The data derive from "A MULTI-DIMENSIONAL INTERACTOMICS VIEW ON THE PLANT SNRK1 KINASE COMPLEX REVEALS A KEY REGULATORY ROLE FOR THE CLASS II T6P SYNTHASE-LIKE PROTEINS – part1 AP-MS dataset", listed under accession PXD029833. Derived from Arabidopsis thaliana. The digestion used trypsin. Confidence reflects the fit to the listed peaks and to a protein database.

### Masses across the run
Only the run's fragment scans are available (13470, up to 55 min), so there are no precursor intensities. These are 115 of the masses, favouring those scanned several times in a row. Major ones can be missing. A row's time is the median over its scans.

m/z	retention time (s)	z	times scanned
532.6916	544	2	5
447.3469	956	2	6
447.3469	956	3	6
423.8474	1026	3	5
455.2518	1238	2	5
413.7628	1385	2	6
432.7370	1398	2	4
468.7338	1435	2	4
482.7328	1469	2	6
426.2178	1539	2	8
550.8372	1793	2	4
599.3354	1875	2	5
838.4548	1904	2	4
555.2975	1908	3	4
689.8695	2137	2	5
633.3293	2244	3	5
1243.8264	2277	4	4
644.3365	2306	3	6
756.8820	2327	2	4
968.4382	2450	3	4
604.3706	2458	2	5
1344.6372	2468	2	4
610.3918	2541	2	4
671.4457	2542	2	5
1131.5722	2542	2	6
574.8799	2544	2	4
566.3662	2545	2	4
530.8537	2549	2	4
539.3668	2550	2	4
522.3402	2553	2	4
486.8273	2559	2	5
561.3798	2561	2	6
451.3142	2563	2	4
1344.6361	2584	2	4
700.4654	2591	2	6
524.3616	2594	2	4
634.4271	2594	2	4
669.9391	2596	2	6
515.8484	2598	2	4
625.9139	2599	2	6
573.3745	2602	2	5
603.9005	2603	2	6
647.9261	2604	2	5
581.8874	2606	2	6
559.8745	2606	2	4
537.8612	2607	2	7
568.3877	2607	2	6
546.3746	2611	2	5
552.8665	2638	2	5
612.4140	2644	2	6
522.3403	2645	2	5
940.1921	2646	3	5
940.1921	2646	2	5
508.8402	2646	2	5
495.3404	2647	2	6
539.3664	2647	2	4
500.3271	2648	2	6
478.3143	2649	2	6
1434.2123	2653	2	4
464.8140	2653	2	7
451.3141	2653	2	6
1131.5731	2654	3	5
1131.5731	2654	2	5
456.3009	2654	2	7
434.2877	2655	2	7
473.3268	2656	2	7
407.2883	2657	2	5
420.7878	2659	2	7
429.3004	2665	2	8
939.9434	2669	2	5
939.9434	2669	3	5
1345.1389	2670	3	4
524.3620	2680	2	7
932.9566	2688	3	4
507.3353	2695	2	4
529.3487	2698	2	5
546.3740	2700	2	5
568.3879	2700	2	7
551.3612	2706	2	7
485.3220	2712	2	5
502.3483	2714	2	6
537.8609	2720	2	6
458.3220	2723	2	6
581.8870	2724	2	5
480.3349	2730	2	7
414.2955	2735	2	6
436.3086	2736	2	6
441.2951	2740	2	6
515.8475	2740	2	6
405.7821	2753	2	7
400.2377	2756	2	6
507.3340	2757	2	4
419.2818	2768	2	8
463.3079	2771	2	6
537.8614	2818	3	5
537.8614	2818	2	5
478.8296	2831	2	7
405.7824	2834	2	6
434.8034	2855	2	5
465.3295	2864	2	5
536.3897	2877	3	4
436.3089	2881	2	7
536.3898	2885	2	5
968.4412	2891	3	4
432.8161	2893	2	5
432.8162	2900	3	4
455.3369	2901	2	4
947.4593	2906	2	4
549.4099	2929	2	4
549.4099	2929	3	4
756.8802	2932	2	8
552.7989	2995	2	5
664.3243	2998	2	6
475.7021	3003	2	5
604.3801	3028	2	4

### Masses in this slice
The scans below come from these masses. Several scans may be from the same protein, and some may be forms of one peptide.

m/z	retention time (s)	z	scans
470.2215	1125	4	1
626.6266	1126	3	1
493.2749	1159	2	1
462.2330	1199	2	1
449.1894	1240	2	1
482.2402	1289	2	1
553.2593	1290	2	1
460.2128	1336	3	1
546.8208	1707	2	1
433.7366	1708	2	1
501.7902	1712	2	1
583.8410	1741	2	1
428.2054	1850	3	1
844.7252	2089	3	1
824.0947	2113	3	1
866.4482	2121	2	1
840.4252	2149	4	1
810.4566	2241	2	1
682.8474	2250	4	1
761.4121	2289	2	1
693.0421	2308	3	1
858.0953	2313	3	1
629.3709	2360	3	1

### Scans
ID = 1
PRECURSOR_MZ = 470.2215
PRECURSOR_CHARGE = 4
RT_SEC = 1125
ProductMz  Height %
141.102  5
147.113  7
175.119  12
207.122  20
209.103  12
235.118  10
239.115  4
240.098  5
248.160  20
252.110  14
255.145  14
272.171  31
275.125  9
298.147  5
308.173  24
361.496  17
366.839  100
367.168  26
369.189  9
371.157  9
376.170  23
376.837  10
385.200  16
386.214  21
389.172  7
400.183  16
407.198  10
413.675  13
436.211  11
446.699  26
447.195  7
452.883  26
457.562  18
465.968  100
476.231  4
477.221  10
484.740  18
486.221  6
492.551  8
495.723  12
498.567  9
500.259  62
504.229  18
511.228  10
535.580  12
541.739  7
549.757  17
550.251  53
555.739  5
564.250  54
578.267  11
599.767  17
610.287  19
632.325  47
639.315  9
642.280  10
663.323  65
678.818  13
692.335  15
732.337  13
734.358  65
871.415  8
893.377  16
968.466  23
Peak labels: y1 (175.119), y2 (272.171), y3 (386.214), y4 (500.259), y5 (663.323), y6 (734.358), y7 (871.415), y7++ (436.211), y8 (968.466), y8++ (484.740), y10++ (610.287), y10+++ (407.198), y11++ (678.818), y11+++ (452.883), y12+++ (498.567), b8++ (504.229), y2-NH3 (255.145), y3-NH3 (369.189), y8-NH3++ (476.231), b2-H2O (239.115), b2-NH3 (240.098), b3-H2O (367.168), b5-NH3 (642.280), b7-NH3 (893.377), b7-H2O++ (446.699), b7-NH3++ (447.195), b8-NH3++ (495.723), b9-NH3++ (564.250), b10-NH3++ (599.767), prec-NH3++++ (465.968), internal PH-CO (207.122), internal HA (209.103), internal PH (235.118), internal HN (252.110), internal HH (275.125), internal HHNP (486.221)
Suggested sequence: QQQHHHNPHAYNNPR
Estimated probability: 0.99
Alternative assignments: none
Source protein: UBP1-associated protein 2A (UBA2A, Q9LES2)

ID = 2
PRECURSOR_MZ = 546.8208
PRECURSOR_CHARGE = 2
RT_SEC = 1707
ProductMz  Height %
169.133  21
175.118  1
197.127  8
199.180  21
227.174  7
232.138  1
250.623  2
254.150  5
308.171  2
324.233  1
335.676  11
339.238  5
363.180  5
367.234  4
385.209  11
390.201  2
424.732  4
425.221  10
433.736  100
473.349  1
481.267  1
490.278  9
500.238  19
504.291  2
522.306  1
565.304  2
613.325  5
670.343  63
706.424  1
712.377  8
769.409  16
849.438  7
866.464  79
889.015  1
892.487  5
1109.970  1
Peak labels: y1 (175.118), y2 (232.138), y3 (363.180), y4 (500.238), y5 (613.325), y6 (670.343), y6++ (335.676), y7 (769.409), y7++ (385.209), y8 (866.464), y8++ (433.736), y9++ (490.278), b2 (227.174), y8-NH3 (849.438), y8-NH3++ (425.221), a2 (199.180), internal PV-CO (169.133), internal PV (197.127), internal PVG (254.150), internal GIH (308.171), internal LPVG (367.234), internal PVGIH (504.291)
Suggested sequence: ILPVGIHMGR
Estimated probability: 0.99
Alternative assignments: none
Source protein: Probable alpha,alpha-trehalose-phosphate synthase [UDP-forming] 9 (TPS9, Q9LRA7)

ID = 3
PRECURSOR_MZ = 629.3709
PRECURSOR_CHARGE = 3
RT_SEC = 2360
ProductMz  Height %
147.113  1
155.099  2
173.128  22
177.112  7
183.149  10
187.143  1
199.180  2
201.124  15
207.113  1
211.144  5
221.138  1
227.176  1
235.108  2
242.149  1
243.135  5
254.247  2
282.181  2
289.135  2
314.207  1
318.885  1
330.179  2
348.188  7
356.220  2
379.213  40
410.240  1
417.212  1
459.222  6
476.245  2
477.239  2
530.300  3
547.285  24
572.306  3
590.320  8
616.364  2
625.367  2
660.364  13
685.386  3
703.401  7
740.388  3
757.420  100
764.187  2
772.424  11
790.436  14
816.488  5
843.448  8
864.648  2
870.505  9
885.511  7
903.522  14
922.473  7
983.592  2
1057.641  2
Peak labels: y1 (147.113), y3 (348.188), y4 (476.245), y5 (547.285), y6 (660.364), y7 (757.420), y7++ (379.213), y8 (870.505), y9 (983.592), b2 (201.124), b3 (314.207), b7 (790.436), b8 (903.522), y3-H2O (330.179), y4-NH3 (459.222), y7-NH3 (740.388), b5-H2O (530.300), b7-H2O (772.424), b8-H2O (885.511), a2 (173.128), internal IP-CO (183.149), internal LL-CO (199.180), internal SF-CO (207.113), internal IP (211.144), internal LL (227.176), internal SF (235.108), internal IE (243.135), internal PIA (282.181), internal IEI (356.220), internal PIAQ (410.240)
Suggested sequence: SLLSFIEILIPIAQNSK
Estimated probability: 0.99
Alternative assignments: none
Source protein: Midasin (MDN1, A0A1P8AUY4)

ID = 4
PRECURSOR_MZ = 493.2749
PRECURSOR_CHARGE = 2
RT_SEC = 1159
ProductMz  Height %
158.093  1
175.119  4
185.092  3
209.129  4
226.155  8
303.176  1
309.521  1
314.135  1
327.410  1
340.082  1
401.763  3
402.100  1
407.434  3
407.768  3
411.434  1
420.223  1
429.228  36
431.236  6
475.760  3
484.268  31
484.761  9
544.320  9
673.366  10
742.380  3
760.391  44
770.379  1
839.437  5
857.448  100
Peak labels: y1 (175.119), y2 (303.176), y3 (431.236), y4 (544.320), y5 (673.366), y6 (760.391), y7 (857.448), y7++ (429.228), b2 (226.155), y1-NH3 (158.093), y6-H2O (742.380), y7-H2O (839.437), y7-H2O++ (420.223), b2-NH3 (209.129), prec-H2O++ (484.268), prec-NH3++ (484.761), internal PS (185.092), internal PSE (314.135)
Suggested sequence: KPSEIQQR
Estimated probability: 0.99
Alternative assignments: none
Source protein: DEAD-box ATP-dependent RNA helicase 34 (RH34, Q9C8J1)

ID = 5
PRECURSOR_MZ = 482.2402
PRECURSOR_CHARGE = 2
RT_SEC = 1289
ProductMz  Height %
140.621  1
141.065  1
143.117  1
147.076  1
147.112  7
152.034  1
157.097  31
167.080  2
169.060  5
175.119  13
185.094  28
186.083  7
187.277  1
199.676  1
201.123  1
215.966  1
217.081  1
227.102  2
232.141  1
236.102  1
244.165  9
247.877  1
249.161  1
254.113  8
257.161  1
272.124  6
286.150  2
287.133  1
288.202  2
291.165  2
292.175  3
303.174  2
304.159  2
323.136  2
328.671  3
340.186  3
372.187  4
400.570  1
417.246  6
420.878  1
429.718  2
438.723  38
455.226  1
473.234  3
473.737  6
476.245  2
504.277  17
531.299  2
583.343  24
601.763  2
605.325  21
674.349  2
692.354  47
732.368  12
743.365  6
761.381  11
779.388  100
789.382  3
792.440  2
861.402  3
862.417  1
Peak labels: y1 (175.119), y2 (304.159), y3 (417.246), y4 (504.277), y5 (605.325), y6 (692.354), y7 (779.388), y8++ (438.723), b2 (185.094), b3 (272.124), y2-H2O (286.150), y2-NH3 (287.133), y6-H2O (674.349), y7-H2O (761.381), y8-H2O++ (429.718), b2-H2O (167.080), b3-H2O (254.113), a2 (157.097), prec-H2O++ (473.234), internal SL (201.123)
Suggested sequence: SPSSTSLER
Estimated probability: 0.99
Alternative assignments: none
Source protein: LOW protein: zinc finger CCCH domain protein (AXX17_At5g52390, A0A178UDP8)

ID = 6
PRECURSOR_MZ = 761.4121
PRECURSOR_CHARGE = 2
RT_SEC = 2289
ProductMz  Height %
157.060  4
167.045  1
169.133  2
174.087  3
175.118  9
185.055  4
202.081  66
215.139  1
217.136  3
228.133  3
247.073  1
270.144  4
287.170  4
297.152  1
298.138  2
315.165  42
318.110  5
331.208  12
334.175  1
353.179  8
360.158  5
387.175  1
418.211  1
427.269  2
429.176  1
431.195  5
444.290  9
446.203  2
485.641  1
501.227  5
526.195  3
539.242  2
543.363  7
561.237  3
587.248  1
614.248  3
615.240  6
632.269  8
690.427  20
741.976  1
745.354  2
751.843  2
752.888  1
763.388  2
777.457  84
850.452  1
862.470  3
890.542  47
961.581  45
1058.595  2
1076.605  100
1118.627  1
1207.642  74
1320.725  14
Peak labels: y1 (175.118), y3 (331.208), y4 (444.290), y5 (543.363), y6 (690.427), y7 (777.457), y8 (890.542), y9 (961.581), y10 (1076.605), y11 (1207.642), y12 (1320.725), b2 (202.081), b3 (315.165), b4 (446.203), b5 (561.237), b6 (632.269), b7 (745.354), y4-NH3 (427.269), y10-H2O (1058.595), b2-NH3 (185.055), b3-H2O (297.152), b3-NH3 (298.138), b4-NH3 (429.176), b6-NH3 (615.240), a2 (174.087), a3 (287.170), a4 (418.211), prec-NH3++ (752.888), internal NL (228.133), internal MD (247.073), internal MDA (318.110), internal SFV (334.175), internal LMD (360.158), internal LMDA (431.195)
Suggested sequence: SNLMDAISFVLGVR
Estimated probability: 0.90
Alternative assignments: none
Source protein: Structural maintenance of chromosomes protein 1 (SMC1, Q6Q1P4)

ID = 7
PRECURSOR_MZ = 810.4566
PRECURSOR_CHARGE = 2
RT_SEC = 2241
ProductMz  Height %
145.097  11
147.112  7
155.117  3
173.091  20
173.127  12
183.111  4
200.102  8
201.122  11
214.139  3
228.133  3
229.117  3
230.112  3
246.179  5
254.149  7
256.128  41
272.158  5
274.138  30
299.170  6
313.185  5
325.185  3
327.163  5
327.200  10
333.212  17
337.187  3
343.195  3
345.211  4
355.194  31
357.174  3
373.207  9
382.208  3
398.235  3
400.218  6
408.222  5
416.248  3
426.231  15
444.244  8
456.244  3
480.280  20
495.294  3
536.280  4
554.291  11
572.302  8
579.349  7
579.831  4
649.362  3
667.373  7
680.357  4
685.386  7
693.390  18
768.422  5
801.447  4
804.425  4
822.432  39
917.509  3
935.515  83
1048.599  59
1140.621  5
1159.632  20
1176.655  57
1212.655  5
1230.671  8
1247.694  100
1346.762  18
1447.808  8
Peak labels: y1 (147.112), y2 (246.179), y3 (333.212), y4 (480.280), y5 (579.349), y6 (693.390), y7 (822.432), y8 (935.515), y9 (1048.599), y10 (1176.655), y11 (1247.694), y12 (1346.762), y13 (1447.808), b2 (173.091), b3 (274.138), b4 (373.207), b5 (444.244), b6 (572.302), b7 (685.386), b11 (1140.621), y7-H2O (804.425), y8-H2O (917.509), y10-NH3 (1159.632), y10-H2O++ (579.831), y11-NH3 (1230.671), b3-H2O (256.128), b4-H2O (355.194), b5-H2O (426.231), b6-H2O (554.291), b7-H2O (667.373), a2 (145.097), a4 (345.211), a5 (416.248), prec-H2O++ (801.447), internal TV-CO (173.127), internal TV-H2O (183.111), internal AQ (200.102), internal TV (201.122), internal ATV-H2O (254.149), internal ATV (272.158), internal VAQ (299.170), internal AQI (313.185), internal ATVA (343.195), internal LEN (357.174), internal TVAQ (400.218), internal LENV (456.244)
Suggested sequence: TATVAQILENVFSVK
Estimated probability: 0.99
Alternative assignments: none
Source protein: Midasin (MDN1, A0A1P8AUY4)

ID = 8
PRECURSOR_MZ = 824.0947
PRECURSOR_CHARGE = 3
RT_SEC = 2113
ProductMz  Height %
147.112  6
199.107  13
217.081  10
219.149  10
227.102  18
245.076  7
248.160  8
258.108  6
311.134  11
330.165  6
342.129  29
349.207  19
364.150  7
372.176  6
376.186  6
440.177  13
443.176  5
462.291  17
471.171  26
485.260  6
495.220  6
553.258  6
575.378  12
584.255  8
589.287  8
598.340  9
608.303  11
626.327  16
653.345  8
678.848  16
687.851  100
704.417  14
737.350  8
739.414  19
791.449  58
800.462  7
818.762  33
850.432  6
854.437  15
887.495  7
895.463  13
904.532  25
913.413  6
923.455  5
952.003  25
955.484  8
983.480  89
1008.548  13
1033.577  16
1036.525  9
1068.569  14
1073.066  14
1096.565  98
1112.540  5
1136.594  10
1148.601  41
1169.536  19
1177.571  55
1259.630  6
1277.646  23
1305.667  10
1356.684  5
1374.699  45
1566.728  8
Peak labels: no assignments
Suggested sequence: no reliable match

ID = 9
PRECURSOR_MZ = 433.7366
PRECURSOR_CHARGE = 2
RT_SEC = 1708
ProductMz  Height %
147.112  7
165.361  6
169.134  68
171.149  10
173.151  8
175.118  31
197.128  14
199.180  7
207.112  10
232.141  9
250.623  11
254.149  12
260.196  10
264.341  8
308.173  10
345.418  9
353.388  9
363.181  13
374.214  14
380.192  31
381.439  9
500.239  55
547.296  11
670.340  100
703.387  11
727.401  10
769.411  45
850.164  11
Against scan 2, the neutral mass is about 226.17 Da lighter. Shared peaks include scan 2's y1, y2, y3, y4, y6 and y7.
Peak labels: y1 (175.118), y2 (232.141), y3 (363.181), y4 (500.239), y4++ (250.623), y6 (670.340), y7 (769.411), b2 (197.128), b3 (254.149), a2 (169.134), internal GIH (308.173)
Suggested sequence: PVGIHMGR
Estimated probability: 0.99
Alternative assignments: none
Source protein: Probable alpha,alpha-trehalose-phosphate synthase [UDP-forming] 9 (TPS9, Q9LRA7)

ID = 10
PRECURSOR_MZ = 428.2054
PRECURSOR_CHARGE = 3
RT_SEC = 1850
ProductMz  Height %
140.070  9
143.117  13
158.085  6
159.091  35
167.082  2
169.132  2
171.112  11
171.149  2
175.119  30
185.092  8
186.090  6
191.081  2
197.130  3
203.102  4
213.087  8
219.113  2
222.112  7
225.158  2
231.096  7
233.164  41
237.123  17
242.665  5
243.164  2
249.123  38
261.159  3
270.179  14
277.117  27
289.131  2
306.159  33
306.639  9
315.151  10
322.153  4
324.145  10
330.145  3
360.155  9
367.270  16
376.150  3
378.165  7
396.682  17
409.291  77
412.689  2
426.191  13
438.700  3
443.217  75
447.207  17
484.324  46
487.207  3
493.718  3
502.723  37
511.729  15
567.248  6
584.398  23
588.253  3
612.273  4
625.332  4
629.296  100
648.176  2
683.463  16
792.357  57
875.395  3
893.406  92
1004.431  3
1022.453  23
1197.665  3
Peak labels: y1 (175.119), y2 (306.159), y3 (443.217), y3++ (222.112), y4 (629.296), y4++ (315.151), y5 (792.357), y5++ (396.682), y6 (893.406), y6++ (447.207), y7 (1022.453), y7++ (511.729), b2 (261.159), y2-NH3 (289.131), y3-NH3 (426.191), y4-NH3 (612.273), y4-NH3++ (306.639), y6-H2O (875.395), y7-H2O (1004.431), y7-H2O++ (502.723), a2 (233.164), internal ET-CO (203.102), internal ET-H2O (213.087), internal ET (231.096), internal FE-CO (249.123), internal FE (277.117), internal WH (324.145), internal FET-H2O (360.155), internal FET (378.165), internal YWH (487.207), internal TYWH (588.253), immonium W (159.091)
Suggested sequence: LFETYWHMR
Estimated probability: 0.99
Alternative assignments: none
Source protein: Probable alpha,alpha-trehalose-phosphate synthase [UDP-forming] 9 (TPS9, Q9LRA7)

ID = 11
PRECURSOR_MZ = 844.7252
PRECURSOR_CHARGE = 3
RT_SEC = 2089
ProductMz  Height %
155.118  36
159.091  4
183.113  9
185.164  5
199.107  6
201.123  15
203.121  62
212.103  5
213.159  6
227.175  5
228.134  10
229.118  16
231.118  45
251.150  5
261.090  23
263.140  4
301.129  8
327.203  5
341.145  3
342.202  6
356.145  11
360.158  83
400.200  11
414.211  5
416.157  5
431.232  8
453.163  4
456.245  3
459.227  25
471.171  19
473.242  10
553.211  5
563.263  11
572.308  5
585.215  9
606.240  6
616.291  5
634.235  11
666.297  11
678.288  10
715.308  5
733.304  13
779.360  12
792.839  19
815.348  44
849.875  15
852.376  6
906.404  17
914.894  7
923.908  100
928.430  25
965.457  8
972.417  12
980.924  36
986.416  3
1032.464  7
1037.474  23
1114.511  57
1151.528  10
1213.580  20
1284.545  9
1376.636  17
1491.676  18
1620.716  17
Peak labels: y2 (263.140), y3 (400.200), y4 (563.263), y5 (678.288), y6 (815.348), y7 (928.430), y8 (1114.511), y9 (1213.580), y10 (1376.636), y11 (1491.676), y12 (1620.716), y14++ (923.908), y15++ (980.924), y16++ (1037.474), y18++ (1151.528), b2 (231.118), b3 (360.158), b4 (459.227), b5 (572.308), y14-H2O++ (914.894), y15-NH3++ (972.417), a2 (203.121), a4 (431.232), internal VI-CO (185.164), internal EV-CO (201.123), internal NP (212.103), internal VI (213.159), internal IN (228.134), internal EV (229.118), internal IH (251.150), internal ME (261.090), internal YH (301.129), internal VIN (327.203), internal NPE (341.145), internal EVI (342.202), internal PEE (356.145), internal YHL (414.211), internal HDY (416.157), internal EVIN (456.245), internal PEED (471.171), internal MEVI (473.242), internal HDYH (553.211), internal PEEDY (634.235), internal PEEDYV (733.304), immonium W (159.091)
Suggested sequence: VMEVINPEEDYVWIHDYHLM
Estimated probability: 0.99
Alternative assignments: none
Source protein: Probable alpha,alpha-trehalose-phosphate synthase [UDP-forming] 9 (TPS9, Q9LRA7)

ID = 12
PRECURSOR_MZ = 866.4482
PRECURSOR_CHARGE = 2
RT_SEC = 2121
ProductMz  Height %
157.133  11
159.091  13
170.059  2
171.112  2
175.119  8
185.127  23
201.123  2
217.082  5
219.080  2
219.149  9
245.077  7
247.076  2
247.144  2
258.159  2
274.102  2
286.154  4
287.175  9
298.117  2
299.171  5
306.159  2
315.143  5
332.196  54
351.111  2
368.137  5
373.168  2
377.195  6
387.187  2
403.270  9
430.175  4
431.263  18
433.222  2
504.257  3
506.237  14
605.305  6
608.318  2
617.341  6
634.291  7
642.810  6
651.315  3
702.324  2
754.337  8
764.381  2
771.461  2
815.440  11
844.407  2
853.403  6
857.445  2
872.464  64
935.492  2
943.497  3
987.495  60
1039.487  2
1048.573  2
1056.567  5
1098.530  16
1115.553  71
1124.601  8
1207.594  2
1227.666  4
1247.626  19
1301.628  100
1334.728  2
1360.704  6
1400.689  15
Peak labels: y1 (175.119), y2 (306.159), y3 (377.195), y4 (506.237), y5 (605.305), y7 (815.440), y8 (872.464), y9 (987.495), y10 (1115.553), y11 (1301.628), y11++ (651.315), y12 (1400.689), b2 (185.127), b3 (332.196), b4 (431.263), b5 (617.341), y10-NH3 (1098.530), y11-NH3++ (642.810), a2 (157.133), a4 (403.270), prec-H2O++ (857.445), internal FV-CO (219.149), internal FV (247.144), internal VW-CO (258.159), internal VW (286.154), internal WQ (315.143), internal FVW (433.222), immonium W (159.091)
Suggested sequence: AIFVWQDGPLVEAMR
Estimated probability: 0.99
Alternative assignments: none
Source protein: Midasin (MDN1, A0A1P8AUY4)

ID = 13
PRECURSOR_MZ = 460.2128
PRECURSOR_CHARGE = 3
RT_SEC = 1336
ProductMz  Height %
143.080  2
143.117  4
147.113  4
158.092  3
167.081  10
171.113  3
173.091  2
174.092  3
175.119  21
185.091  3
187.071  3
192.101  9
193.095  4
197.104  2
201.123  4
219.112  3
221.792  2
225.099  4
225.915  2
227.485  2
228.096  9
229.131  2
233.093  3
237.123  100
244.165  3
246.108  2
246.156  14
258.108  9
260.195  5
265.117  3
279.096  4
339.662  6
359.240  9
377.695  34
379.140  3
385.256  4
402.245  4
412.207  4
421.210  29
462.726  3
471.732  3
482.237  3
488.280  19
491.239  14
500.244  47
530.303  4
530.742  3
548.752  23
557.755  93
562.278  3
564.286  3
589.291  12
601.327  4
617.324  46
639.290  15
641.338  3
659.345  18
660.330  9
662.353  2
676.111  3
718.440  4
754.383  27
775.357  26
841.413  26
Peak labels: y1 (175.119), y2 (246.156), y3 (359.240), y4 (488.280), y5 (617.324), y6 (754.383), y6++ (377.695), y7 (841.413), y7++ (421.210), y8++ (471.732), y9++ (500.244), y10++ (557.755), y11++ (639.290), b2 (265.117), y1-NH3 (158.092), y2-NH3 (229.131), y7-H2O++ (412.207), y8-H2O++ (462.726), y9-H2O++ (491.239), y10-H2O++ (548.752), a2 (237.123), internal SH-CO (197.104), internal SH (225.099), internal GTS-H2O (228.096), internal GTS (246.108), internal YD (279.096)
Suggested sequence: TYDGTSHEELAR
Estimated probability: 0.99
Alternative assignments: none
Source protein: Midasin (MDN1, A0A1P8AUY4)

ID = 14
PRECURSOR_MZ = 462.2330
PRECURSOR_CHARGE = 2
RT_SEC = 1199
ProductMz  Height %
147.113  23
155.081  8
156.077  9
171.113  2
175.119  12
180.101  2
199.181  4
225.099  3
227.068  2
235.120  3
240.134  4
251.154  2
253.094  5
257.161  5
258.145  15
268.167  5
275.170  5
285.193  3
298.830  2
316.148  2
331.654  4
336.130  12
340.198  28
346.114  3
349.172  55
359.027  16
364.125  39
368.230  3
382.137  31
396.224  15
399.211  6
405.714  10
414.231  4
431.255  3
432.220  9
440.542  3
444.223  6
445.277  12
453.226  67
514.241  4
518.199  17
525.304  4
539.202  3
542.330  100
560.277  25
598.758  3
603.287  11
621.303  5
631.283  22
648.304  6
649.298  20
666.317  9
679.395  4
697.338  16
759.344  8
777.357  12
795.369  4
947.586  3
Peak labels: y1 (147.113), y2 (275.170), y4 (445.277), y5 (542.330), y6 (679.395), y6++ (340.198), b3 (382.137), b6 (649.298), b7 (777.357), y2-H2O (257.161), y2-NH3 (258.145), y5-NH3 (525.304), b2-H2O (227.068), b3-H2O (364.125), b5-H2O (518.199), b6-H2O (631.283), b6-H2O++ (316.148), b7-H2O (759.344), a6 (621.303), prec-H2O++ (453.226), internal PG (155.081), internal GL (171.113), internal DH-CO (225.099), internal HP (235.120), internal DH (253.094), internal PGL (268.167), internal PGLQ (396.224)
Suggested sequence: EDHPGLQK
Estimated probability: 0.99
Alternative assignments: none
Source protein: Midasin (MDN1, A0A1P8AUY4)

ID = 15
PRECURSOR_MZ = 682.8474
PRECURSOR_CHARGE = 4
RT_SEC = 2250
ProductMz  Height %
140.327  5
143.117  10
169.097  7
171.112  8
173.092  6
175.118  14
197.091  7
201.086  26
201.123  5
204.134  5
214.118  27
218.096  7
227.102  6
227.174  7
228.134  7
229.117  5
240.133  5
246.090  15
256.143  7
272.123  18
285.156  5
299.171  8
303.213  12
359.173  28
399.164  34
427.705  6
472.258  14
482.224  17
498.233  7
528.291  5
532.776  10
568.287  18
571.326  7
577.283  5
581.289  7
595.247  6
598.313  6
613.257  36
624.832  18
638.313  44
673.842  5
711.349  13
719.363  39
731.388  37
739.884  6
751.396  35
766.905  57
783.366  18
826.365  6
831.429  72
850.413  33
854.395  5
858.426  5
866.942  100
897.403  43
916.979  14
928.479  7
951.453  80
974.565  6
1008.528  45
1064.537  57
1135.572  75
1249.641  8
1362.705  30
Peak labels: y1 (175.118), y2 (303.213), y6 (719.363), y7 (850.413), y8 (951.453), y9 (1064.537), y9++ (532.776), y10 (1135.572), y10++ (568.287), y11++ (624.832), y12 (1362.705), y13++ (731.388), y14++ (766.905), y15++ (831.429), y16++ (866.942), b2 (214.118), b6 (711.349), b7 (826.365), b8 (897.403), y16-NH3++ (858.426), b2-NH3 (197.091), b5-NH3 (595.247), internal AV-CO (143.117), internal AV (171.112), internal AE-CO (173.092), internal AE (201.086), internal NL (228.134), internal AEA (272.123), internal AVN (285.156), internal NLA (299.171), internal PWD (399.164), internal PWDV (498.233), internal PWDVD (613.257)
Suggested sequence: VNPWDVDAVAEAVNLALTMGETEKR
Estimated probability: 0.99
Alternative assignments: none
Source protein: Probable alpha,alpha-trehalose-phosphate synthase [UDP-forming] 9 (TPS9, Q9LRA7)

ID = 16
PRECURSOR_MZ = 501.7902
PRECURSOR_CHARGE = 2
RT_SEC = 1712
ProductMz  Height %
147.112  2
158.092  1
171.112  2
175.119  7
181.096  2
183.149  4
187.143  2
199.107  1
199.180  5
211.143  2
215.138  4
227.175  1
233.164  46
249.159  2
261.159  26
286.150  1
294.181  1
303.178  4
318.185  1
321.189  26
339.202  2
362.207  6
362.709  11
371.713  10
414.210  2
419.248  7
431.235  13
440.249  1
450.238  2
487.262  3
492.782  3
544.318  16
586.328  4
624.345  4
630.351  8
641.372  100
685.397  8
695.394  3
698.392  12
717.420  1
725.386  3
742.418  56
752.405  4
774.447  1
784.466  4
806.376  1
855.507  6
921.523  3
Peak labels: y1 (175.119), y2 (303.178), y3 (431.235), y4 (544.318), y5 (641.372), y5++ (321.189), y6 (742.418), y6++ (371.713), y7 (855.507), b2 (261.159), b3 (362.207), y1-NH3 (158.092), y2-NH3 (286.150), y3-NH3 (414.210), y5-NH3 (624.345), y6-NH3 (725.386), y6-H2O++ (362.709), y7-H2O++ (419.248), a2 (233.164), prec-H2O++ (492.782), internal TP-CO (171.112), internal TP-H2O (181.096), internal PL-CO (183.149), internal LT-CO (187.143), internal TP (199.107), internal PL (211.143), internal LT (215.138), internal PLQ (339.202), internal TPLQ (440.249)
Suggested sequence: FLTPLQQR
Estimated probability: 0.99
Alternative assignments: none
Source protein: Midasin (MDN1, A0A1P8AUY4)

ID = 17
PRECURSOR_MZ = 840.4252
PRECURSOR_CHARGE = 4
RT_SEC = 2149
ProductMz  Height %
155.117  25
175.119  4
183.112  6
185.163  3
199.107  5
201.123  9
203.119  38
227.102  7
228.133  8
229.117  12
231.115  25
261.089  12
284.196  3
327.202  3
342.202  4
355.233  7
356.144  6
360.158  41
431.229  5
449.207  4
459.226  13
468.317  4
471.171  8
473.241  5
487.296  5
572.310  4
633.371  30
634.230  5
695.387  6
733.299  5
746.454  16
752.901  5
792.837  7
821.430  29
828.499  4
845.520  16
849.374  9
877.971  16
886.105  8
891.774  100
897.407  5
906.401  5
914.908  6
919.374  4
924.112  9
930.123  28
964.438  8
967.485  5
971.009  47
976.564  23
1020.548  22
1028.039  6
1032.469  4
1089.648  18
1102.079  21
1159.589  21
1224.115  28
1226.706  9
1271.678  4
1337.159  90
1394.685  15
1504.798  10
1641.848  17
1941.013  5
Relative to scan 11, the neutral mass is about 826.52 Da heavier. Shared peaks include that scan's b2, b3, b4 and b5. Moved by the same mass: scan 11's y2 to 1089.648 (y9 here), y3 to 1226.706 (y10 here), y5 to 1504.798 (y12 here), y6 to 1641.848 (y13 here), y8 to 1941.013 (y15 here).
Peak labels: y1 (175.119), y5 (633.371), y6 (746.454), y7 (845.520), y8 (976.564), y9 (1089.648), y10 (1226.706), y11++ (695.387), y12 (1504.798), y12++ (752.901), y13 (1641.848), y13++ (821.430), y14++ (877.971), y15 (1941.013), y15++ (971.009), y16++ (1020.548), y17++ (1102.079), y18++ (1159.589), y19++ (1224.115), y21++ (1337.159), y21+++ (891.774), y23+++ (967.485), b2 (231.115), b3 (360.158), b4 (459.226), b5 (572.310), y7-NH3 (828.499), a2 (203.119), a4 (431.229), internal PT (199.107), internal EV-CO (201.123), internal PE (227.102), internal IN (228.133), internal EV (229.117), internal ME (261.089), internal VIN (327.202), internal EVI (342.202), internal PEE (356.144), internal PEED (471.171), internal MEVI (473.241), internal PEEDY (634.230), internal PEEDYV (733.299)
Suggested sequence: VMEVINPEEDYVWIHDYHLMVLPTFLR
Estimated probability: 0.99
Alternative assignments: none
Source protein: Probable alpha,alpha-trehalose-phosphate synthase [UDP-forming] 9 (TPS9, Q9LRA7)

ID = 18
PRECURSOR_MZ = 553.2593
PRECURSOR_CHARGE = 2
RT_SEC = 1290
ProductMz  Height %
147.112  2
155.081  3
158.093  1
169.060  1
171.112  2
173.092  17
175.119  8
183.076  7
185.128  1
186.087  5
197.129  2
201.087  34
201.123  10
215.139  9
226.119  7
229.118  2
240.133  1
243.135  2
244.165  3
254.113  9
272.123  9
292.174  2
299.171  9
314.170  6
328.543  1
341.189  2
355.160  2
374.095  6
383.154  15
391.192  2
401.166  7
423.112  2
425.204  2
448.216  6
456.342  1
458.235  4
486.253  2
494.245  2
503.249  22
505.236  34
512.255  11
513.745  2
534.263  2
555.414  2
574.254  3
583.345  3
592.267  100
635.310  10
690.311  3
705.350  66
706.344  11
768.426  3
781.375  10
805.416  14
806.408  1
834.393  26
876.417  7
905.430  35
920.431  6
Peak labels: y1 (175.119), y3 (391.192), y4 (448.216), y5 (505.236), y6 (592.267), y7 (705.350), y8 (834.393), y9 (905.430), b2 (201.087), b3 (272.123), b4 (401.166), y1-NH3 (158.093), y6-H2O (574.254), b2-H2O (183.076), b3-H2O (254.113), b4-H2O (383.154), a2 (173.092), internal LS (201.123), internal EL-CO (215.139), internal EL (243.135), internal AEL (314.170)
Suggested sequence: EAAELSGGSER
Estimated probability: 0.99
Alternative assignments: none
Source protein: LOW protein: zinc finger CCCH domain protein (AXX17_At5g52390, A0A178UDP8)

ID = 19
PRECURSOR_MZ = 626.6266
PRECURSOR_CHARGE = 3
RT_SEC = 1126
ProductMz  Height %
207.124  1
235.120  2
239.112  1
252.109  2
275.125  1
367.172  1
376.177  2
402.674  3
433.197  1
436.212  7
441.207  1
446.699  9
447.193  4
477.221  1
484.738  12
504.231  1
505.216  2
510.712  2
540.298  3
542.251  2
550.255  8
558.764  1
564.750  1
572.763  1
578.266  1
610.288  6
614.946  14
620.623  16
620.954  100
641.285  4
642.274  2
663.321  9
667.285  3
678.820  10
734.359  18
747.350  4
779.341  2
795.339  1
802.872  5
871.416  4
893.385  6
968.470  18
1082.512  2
Same neutral mass as scan 1, at another charge and at about the same time. Shared peaks include that scan's y5, y6, y7, y7++, y8, y8++, y10++ and y11++.
Peak labels: y5 (663.321), y6 (734.359), y7 (871.416), y7++ (436.212), y8 (968.470), y8++ (484.738), y9 (1082.512), y10++ (610.288), y11++ (678.820), y12++ (747.350), b8++ (504.231), b9++ (572.763), y13-NH3++ (802.872), b2-H2O (239.112), b3-H2O (367.172), b4-NH3 (505.216), b5-H2O (641.285), b5-NH3 (642.274), b6-NH3 (779.341), b7-H2O++ (446.699), b7-NH3++ (447.193), b13-NH3++ (795.339), prec-H2O+++ (620.623), prec-NH3+++ (620.954), internal PH-CO (207.124), internal PH (235.120), internal HN (252.109), internal HH (275.125)
Suggested sequence: QQQHHHNPHAYNNPR
Estimated probability: 0.99
Alternative assignments: none
Source protein: UBP1-associated protein 2A (UBA2A, Q9LES2)

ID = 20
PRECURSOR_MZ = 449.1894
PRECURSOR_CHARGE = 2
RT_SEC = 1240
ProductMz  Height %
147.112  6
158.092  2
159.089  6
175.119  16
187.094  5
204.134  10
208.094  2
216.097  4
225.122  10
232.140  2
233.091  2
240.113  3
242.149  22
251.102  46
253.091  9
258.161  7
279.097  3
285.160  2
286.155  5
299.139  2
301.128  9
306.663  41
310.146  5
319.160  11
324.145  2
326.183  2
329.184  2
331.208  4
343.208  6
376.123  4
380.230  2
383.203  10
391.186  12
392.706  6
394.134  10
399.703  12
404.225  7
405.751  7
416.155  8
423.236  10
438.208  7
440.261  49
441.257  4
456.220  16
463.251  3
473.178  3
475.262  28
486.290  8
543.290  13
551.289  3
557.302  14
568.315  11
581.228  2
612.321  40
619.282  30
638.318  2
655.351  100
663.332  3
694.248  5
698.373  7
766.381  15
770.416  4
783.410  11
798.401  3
Peak labels: y1 (147.112), y2 (204.134), y3 (319.160), y4 (456.220), y5 (619.282), y5++ (310.146), b2 (279.097), b5 (694.248), y4-H2O (438.208), a2 (251.102)
Suggested sequence: DYYHDGK
Estimated probability: 0.98
Alternative assignments: none
Source protein: LOW protein: zinc finger CCCH domain protein (AXX17_At5g52390, A0A178UDP8)
Probable second peptide in the scan: LQSQPPAR, charge 2, m/z 448.75; its peaks: y1 (175.119), b2 (242.149), b3 (329.184), y3 (343.208), y4 (440.261), y6 (655.351), y7 (783.410)

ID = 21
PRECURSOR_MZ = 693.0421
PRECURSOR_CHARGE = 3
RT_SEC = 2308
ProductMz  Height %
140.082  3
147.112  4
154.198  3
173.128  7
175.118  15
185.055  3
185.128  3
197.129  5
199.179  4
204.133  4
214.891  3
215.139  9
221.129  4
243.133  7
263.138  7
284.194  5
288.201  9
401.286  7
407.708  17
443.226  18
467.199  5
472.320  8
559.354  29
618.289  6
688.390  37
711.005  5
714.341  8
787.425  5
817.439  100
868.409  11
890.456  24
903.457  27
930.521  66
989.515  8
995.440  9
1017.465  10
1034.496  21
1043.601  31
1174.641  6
Peak labels: y1 (175.118), y2 (288.201), y3 (401.286), y4 (472.320), y5 (559.354), y6 (688.390), y7 (817.439), y8 (930.521), y9 (1043.601), y10 (1174.641), y14++ (787.425), b5 (618.289), b8 (903.457), b9 (1034.496), b6-NH3 (714.341), b9-NH3 (1017.465), internal AL (185.128), internal IT-H2O (197.129), internal IT (215.139), internal LE (243.133)
Suggested sequence: QLFDNITAMLLEESALLR
Estimated probability: 0.90
Alternative assignments: none
Source protein: Midasin (MDN1, A0A1P8AUY4)

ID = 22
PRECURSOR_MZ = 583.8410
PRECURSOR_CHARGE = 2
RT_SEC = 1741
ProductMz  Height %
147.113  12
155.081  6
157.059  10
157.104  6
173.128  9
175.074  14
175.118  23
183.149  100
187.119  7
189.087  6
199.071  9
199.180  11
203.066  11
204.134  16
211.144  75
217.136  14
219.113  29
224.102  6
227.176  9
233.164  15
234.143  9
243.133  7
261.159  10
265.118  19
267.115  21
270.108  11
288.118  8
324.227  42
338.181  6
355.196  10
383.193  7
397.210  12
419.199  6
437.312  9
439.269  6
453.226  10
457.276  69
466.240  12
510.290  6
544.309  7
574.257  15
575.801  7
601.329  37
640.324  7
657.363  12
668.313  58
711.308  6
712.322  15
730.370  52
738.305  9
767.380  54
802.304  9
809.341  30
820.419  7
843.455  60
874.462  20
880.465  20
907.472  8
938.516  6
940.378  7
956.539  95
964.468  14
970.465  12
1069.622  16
Peak labels: y1 (147.113), y2 (204.134), y5 (457.276), y6 (544.309), y7 (601.329), y8 (730.370), y9 (843.455), y10 (956.539), y11 (1069.622), b2 (211.144), b3 (324.227), b4 (437.312), a2 (183.149), internal PG (155.081), internal IL-CO (199.180), internal IL (227.176), internal LE (243.133)
Suggested sequence: PILLEGSPGVGK
Estimated probability: 0.99
Alternative assignments: none
Source protein: Midasin (MDN1, A0A1P8AUY4)

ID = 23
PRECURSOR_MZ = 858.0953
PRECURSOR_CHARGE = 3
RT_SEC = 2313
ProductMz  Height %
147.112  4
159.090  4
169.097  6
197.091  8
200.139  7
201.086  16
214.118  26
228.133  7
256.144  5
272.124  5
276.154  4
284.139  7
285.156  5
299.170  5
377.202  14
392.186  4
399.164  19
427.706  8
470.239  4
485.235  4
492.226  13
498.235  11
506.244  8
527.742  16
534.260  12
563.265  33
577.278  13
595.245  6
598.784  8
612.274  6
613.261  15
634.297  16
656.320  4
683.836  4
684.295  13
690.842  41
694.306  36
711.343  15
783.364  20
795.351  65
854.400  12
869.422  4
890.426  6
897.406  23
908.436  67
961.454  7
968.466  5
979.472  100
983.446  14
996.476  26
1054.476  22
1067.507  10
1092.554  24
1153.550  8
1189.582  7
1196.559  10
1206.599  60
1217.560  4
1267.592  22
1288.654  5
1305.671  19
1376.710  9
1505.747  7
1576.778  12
Relative to scan 15, this peptide measures about 156.10 Da lighter. Recurring here: that scan's b2, b6 and b8. Moved by the same mass: scan 15's y2 to 147.112 (y1 here), y6 to 563.265 (y5 here), y7 to 694.306 (y6 here), y8 to 795.351 (y7 here), y9 to 908.436 (y8 here).
Peak labels: y1 (147.112), y2 (276.154), y3 (377.202), y4 (506.244), y5 (563.265), y6 (694.306), y7 (795.351), y8 (908.436), y9 (979.472), y10 (1092.554), y11 (1206.599), y12 (1305.671), y13 (1376.710), y14 (1505.747), y15 (1576.778), b2 (214.118), b5 (612.274), b6 (711.343), b8 (897.406), b9 (996.476), b10 (1067.507), b11 (1196.559), b12 (1267.592), y8-H2O (890.426), y9-H2O (961.454), y11-NH3 (1189.582), b2-NH3 (197.091), b5-NH3 (595.245), internal NL-CO (200.139), internal AE (201.086), internal NL (228.133), internal PW-CO (256.144), internal AEA (272.124), internal PW (284.139), internal AVN (285.156), internal NLA (299.170), internal PWD (399.164), internal PWDV (498.235), internal PWDVD (613.261), internal PWDVDA (684.295), immonium W (159.090)
Suggested sequence: VNPWDVDAVAEAVNLALTMGETEK
Estimated probability: 0.99
Alternative assignments: none
Source protein: Probable alpha,alpha-trehalose-phosphate synthase [UDP-forming] 9 (TPS9, Q9LRA7)

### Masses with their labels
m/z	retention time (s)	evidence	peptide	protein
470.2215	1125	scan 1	QQQHHHNPHAYNNPR	UBA2A
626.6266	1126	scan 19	QQQHHHNPHAYNNPR	UBA2A
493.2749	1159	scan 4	KPSEIQQR	RH34
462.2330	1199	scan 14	EDHPGLQK	MDN1
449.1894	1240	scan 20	DYYHDGK	LOW protein: zinc finger CCCH domain protein (A0A178UDP8)
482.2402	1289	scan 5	SPSSTSLER	LOW protein: zinc finger CCCH domain protein (A0A178UDP8)
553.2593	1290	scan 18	EAAELSGGSER	LOW protein: zinc finger CCCH domain protein (A0A178UDP8)
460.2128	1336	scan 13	TYDGTSHEELAR	MDN1
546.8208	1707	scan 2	ILPVGIHMGR	TPS9
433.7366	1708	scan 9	PVGIHMGR	TPS9
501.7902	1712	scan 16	FLTPLQQR	MDN1
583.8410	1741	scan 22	PILLEGSPGVGK	MDN1
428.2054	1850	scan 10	LFETYWHMR	TPS9
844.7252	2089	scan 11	VMEVINPEEDYVWIHDYHLM	TPS9
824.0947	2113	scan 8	no label	-
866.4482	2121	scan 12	AIFVWQDGPLVEAMR	MDN1
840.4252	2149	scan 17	VMEVINPEEDYVWIHDYHLMVLPTFLR	TPS9
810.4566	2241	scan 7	TATVAQILENVFSVK	MDN1
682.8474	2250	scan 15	VNPWDVDAVAEAVNLALTMGETEKR	TPS9
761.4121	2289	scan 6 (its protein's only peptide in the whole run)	SNLMDAISFVLGVR	SMC1 (rests on one peptide)
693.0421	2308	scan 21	QLFDNITAMLLEESALLR	MDN1
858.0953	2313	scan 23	VNPWDVDAVAEAVNLALTMGETEK	TPS9
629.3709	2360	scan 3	SLLSFIEILIPIAQNSK	MDN1

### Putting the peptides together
- Scans 2, 9, 10, 11, 15, 17 and 23: 7 peptides of Probable alpha,alpha-trehalose-phosphate synthase [UDP-forming] 9 (TPS9, Q9LRA7). These scans cover residues 191-217, 301-310, 359-367 and 494-518 of its 867 residues.
- Scans 3, 7, 12, 13, 14, 16, 21 and 22: 8 peptides of Midasin (MDN1, A0A1P8AUY4). These scans cover residues 1279-1290, 1498-1512, 1781-1792, 3071-3085, 3700-3707, 3716-3723, 4251-4268 and 4287-4303 of its 5400 residues.
- Scans 5, 18 and 20: 3 peptides of LOW protein: zinc finger CCCH domain protein (AXX17_At5g52390, A0A178UDP8). These scans cover residues 387-393, 481-491 and 531-539 of its 1168 residues.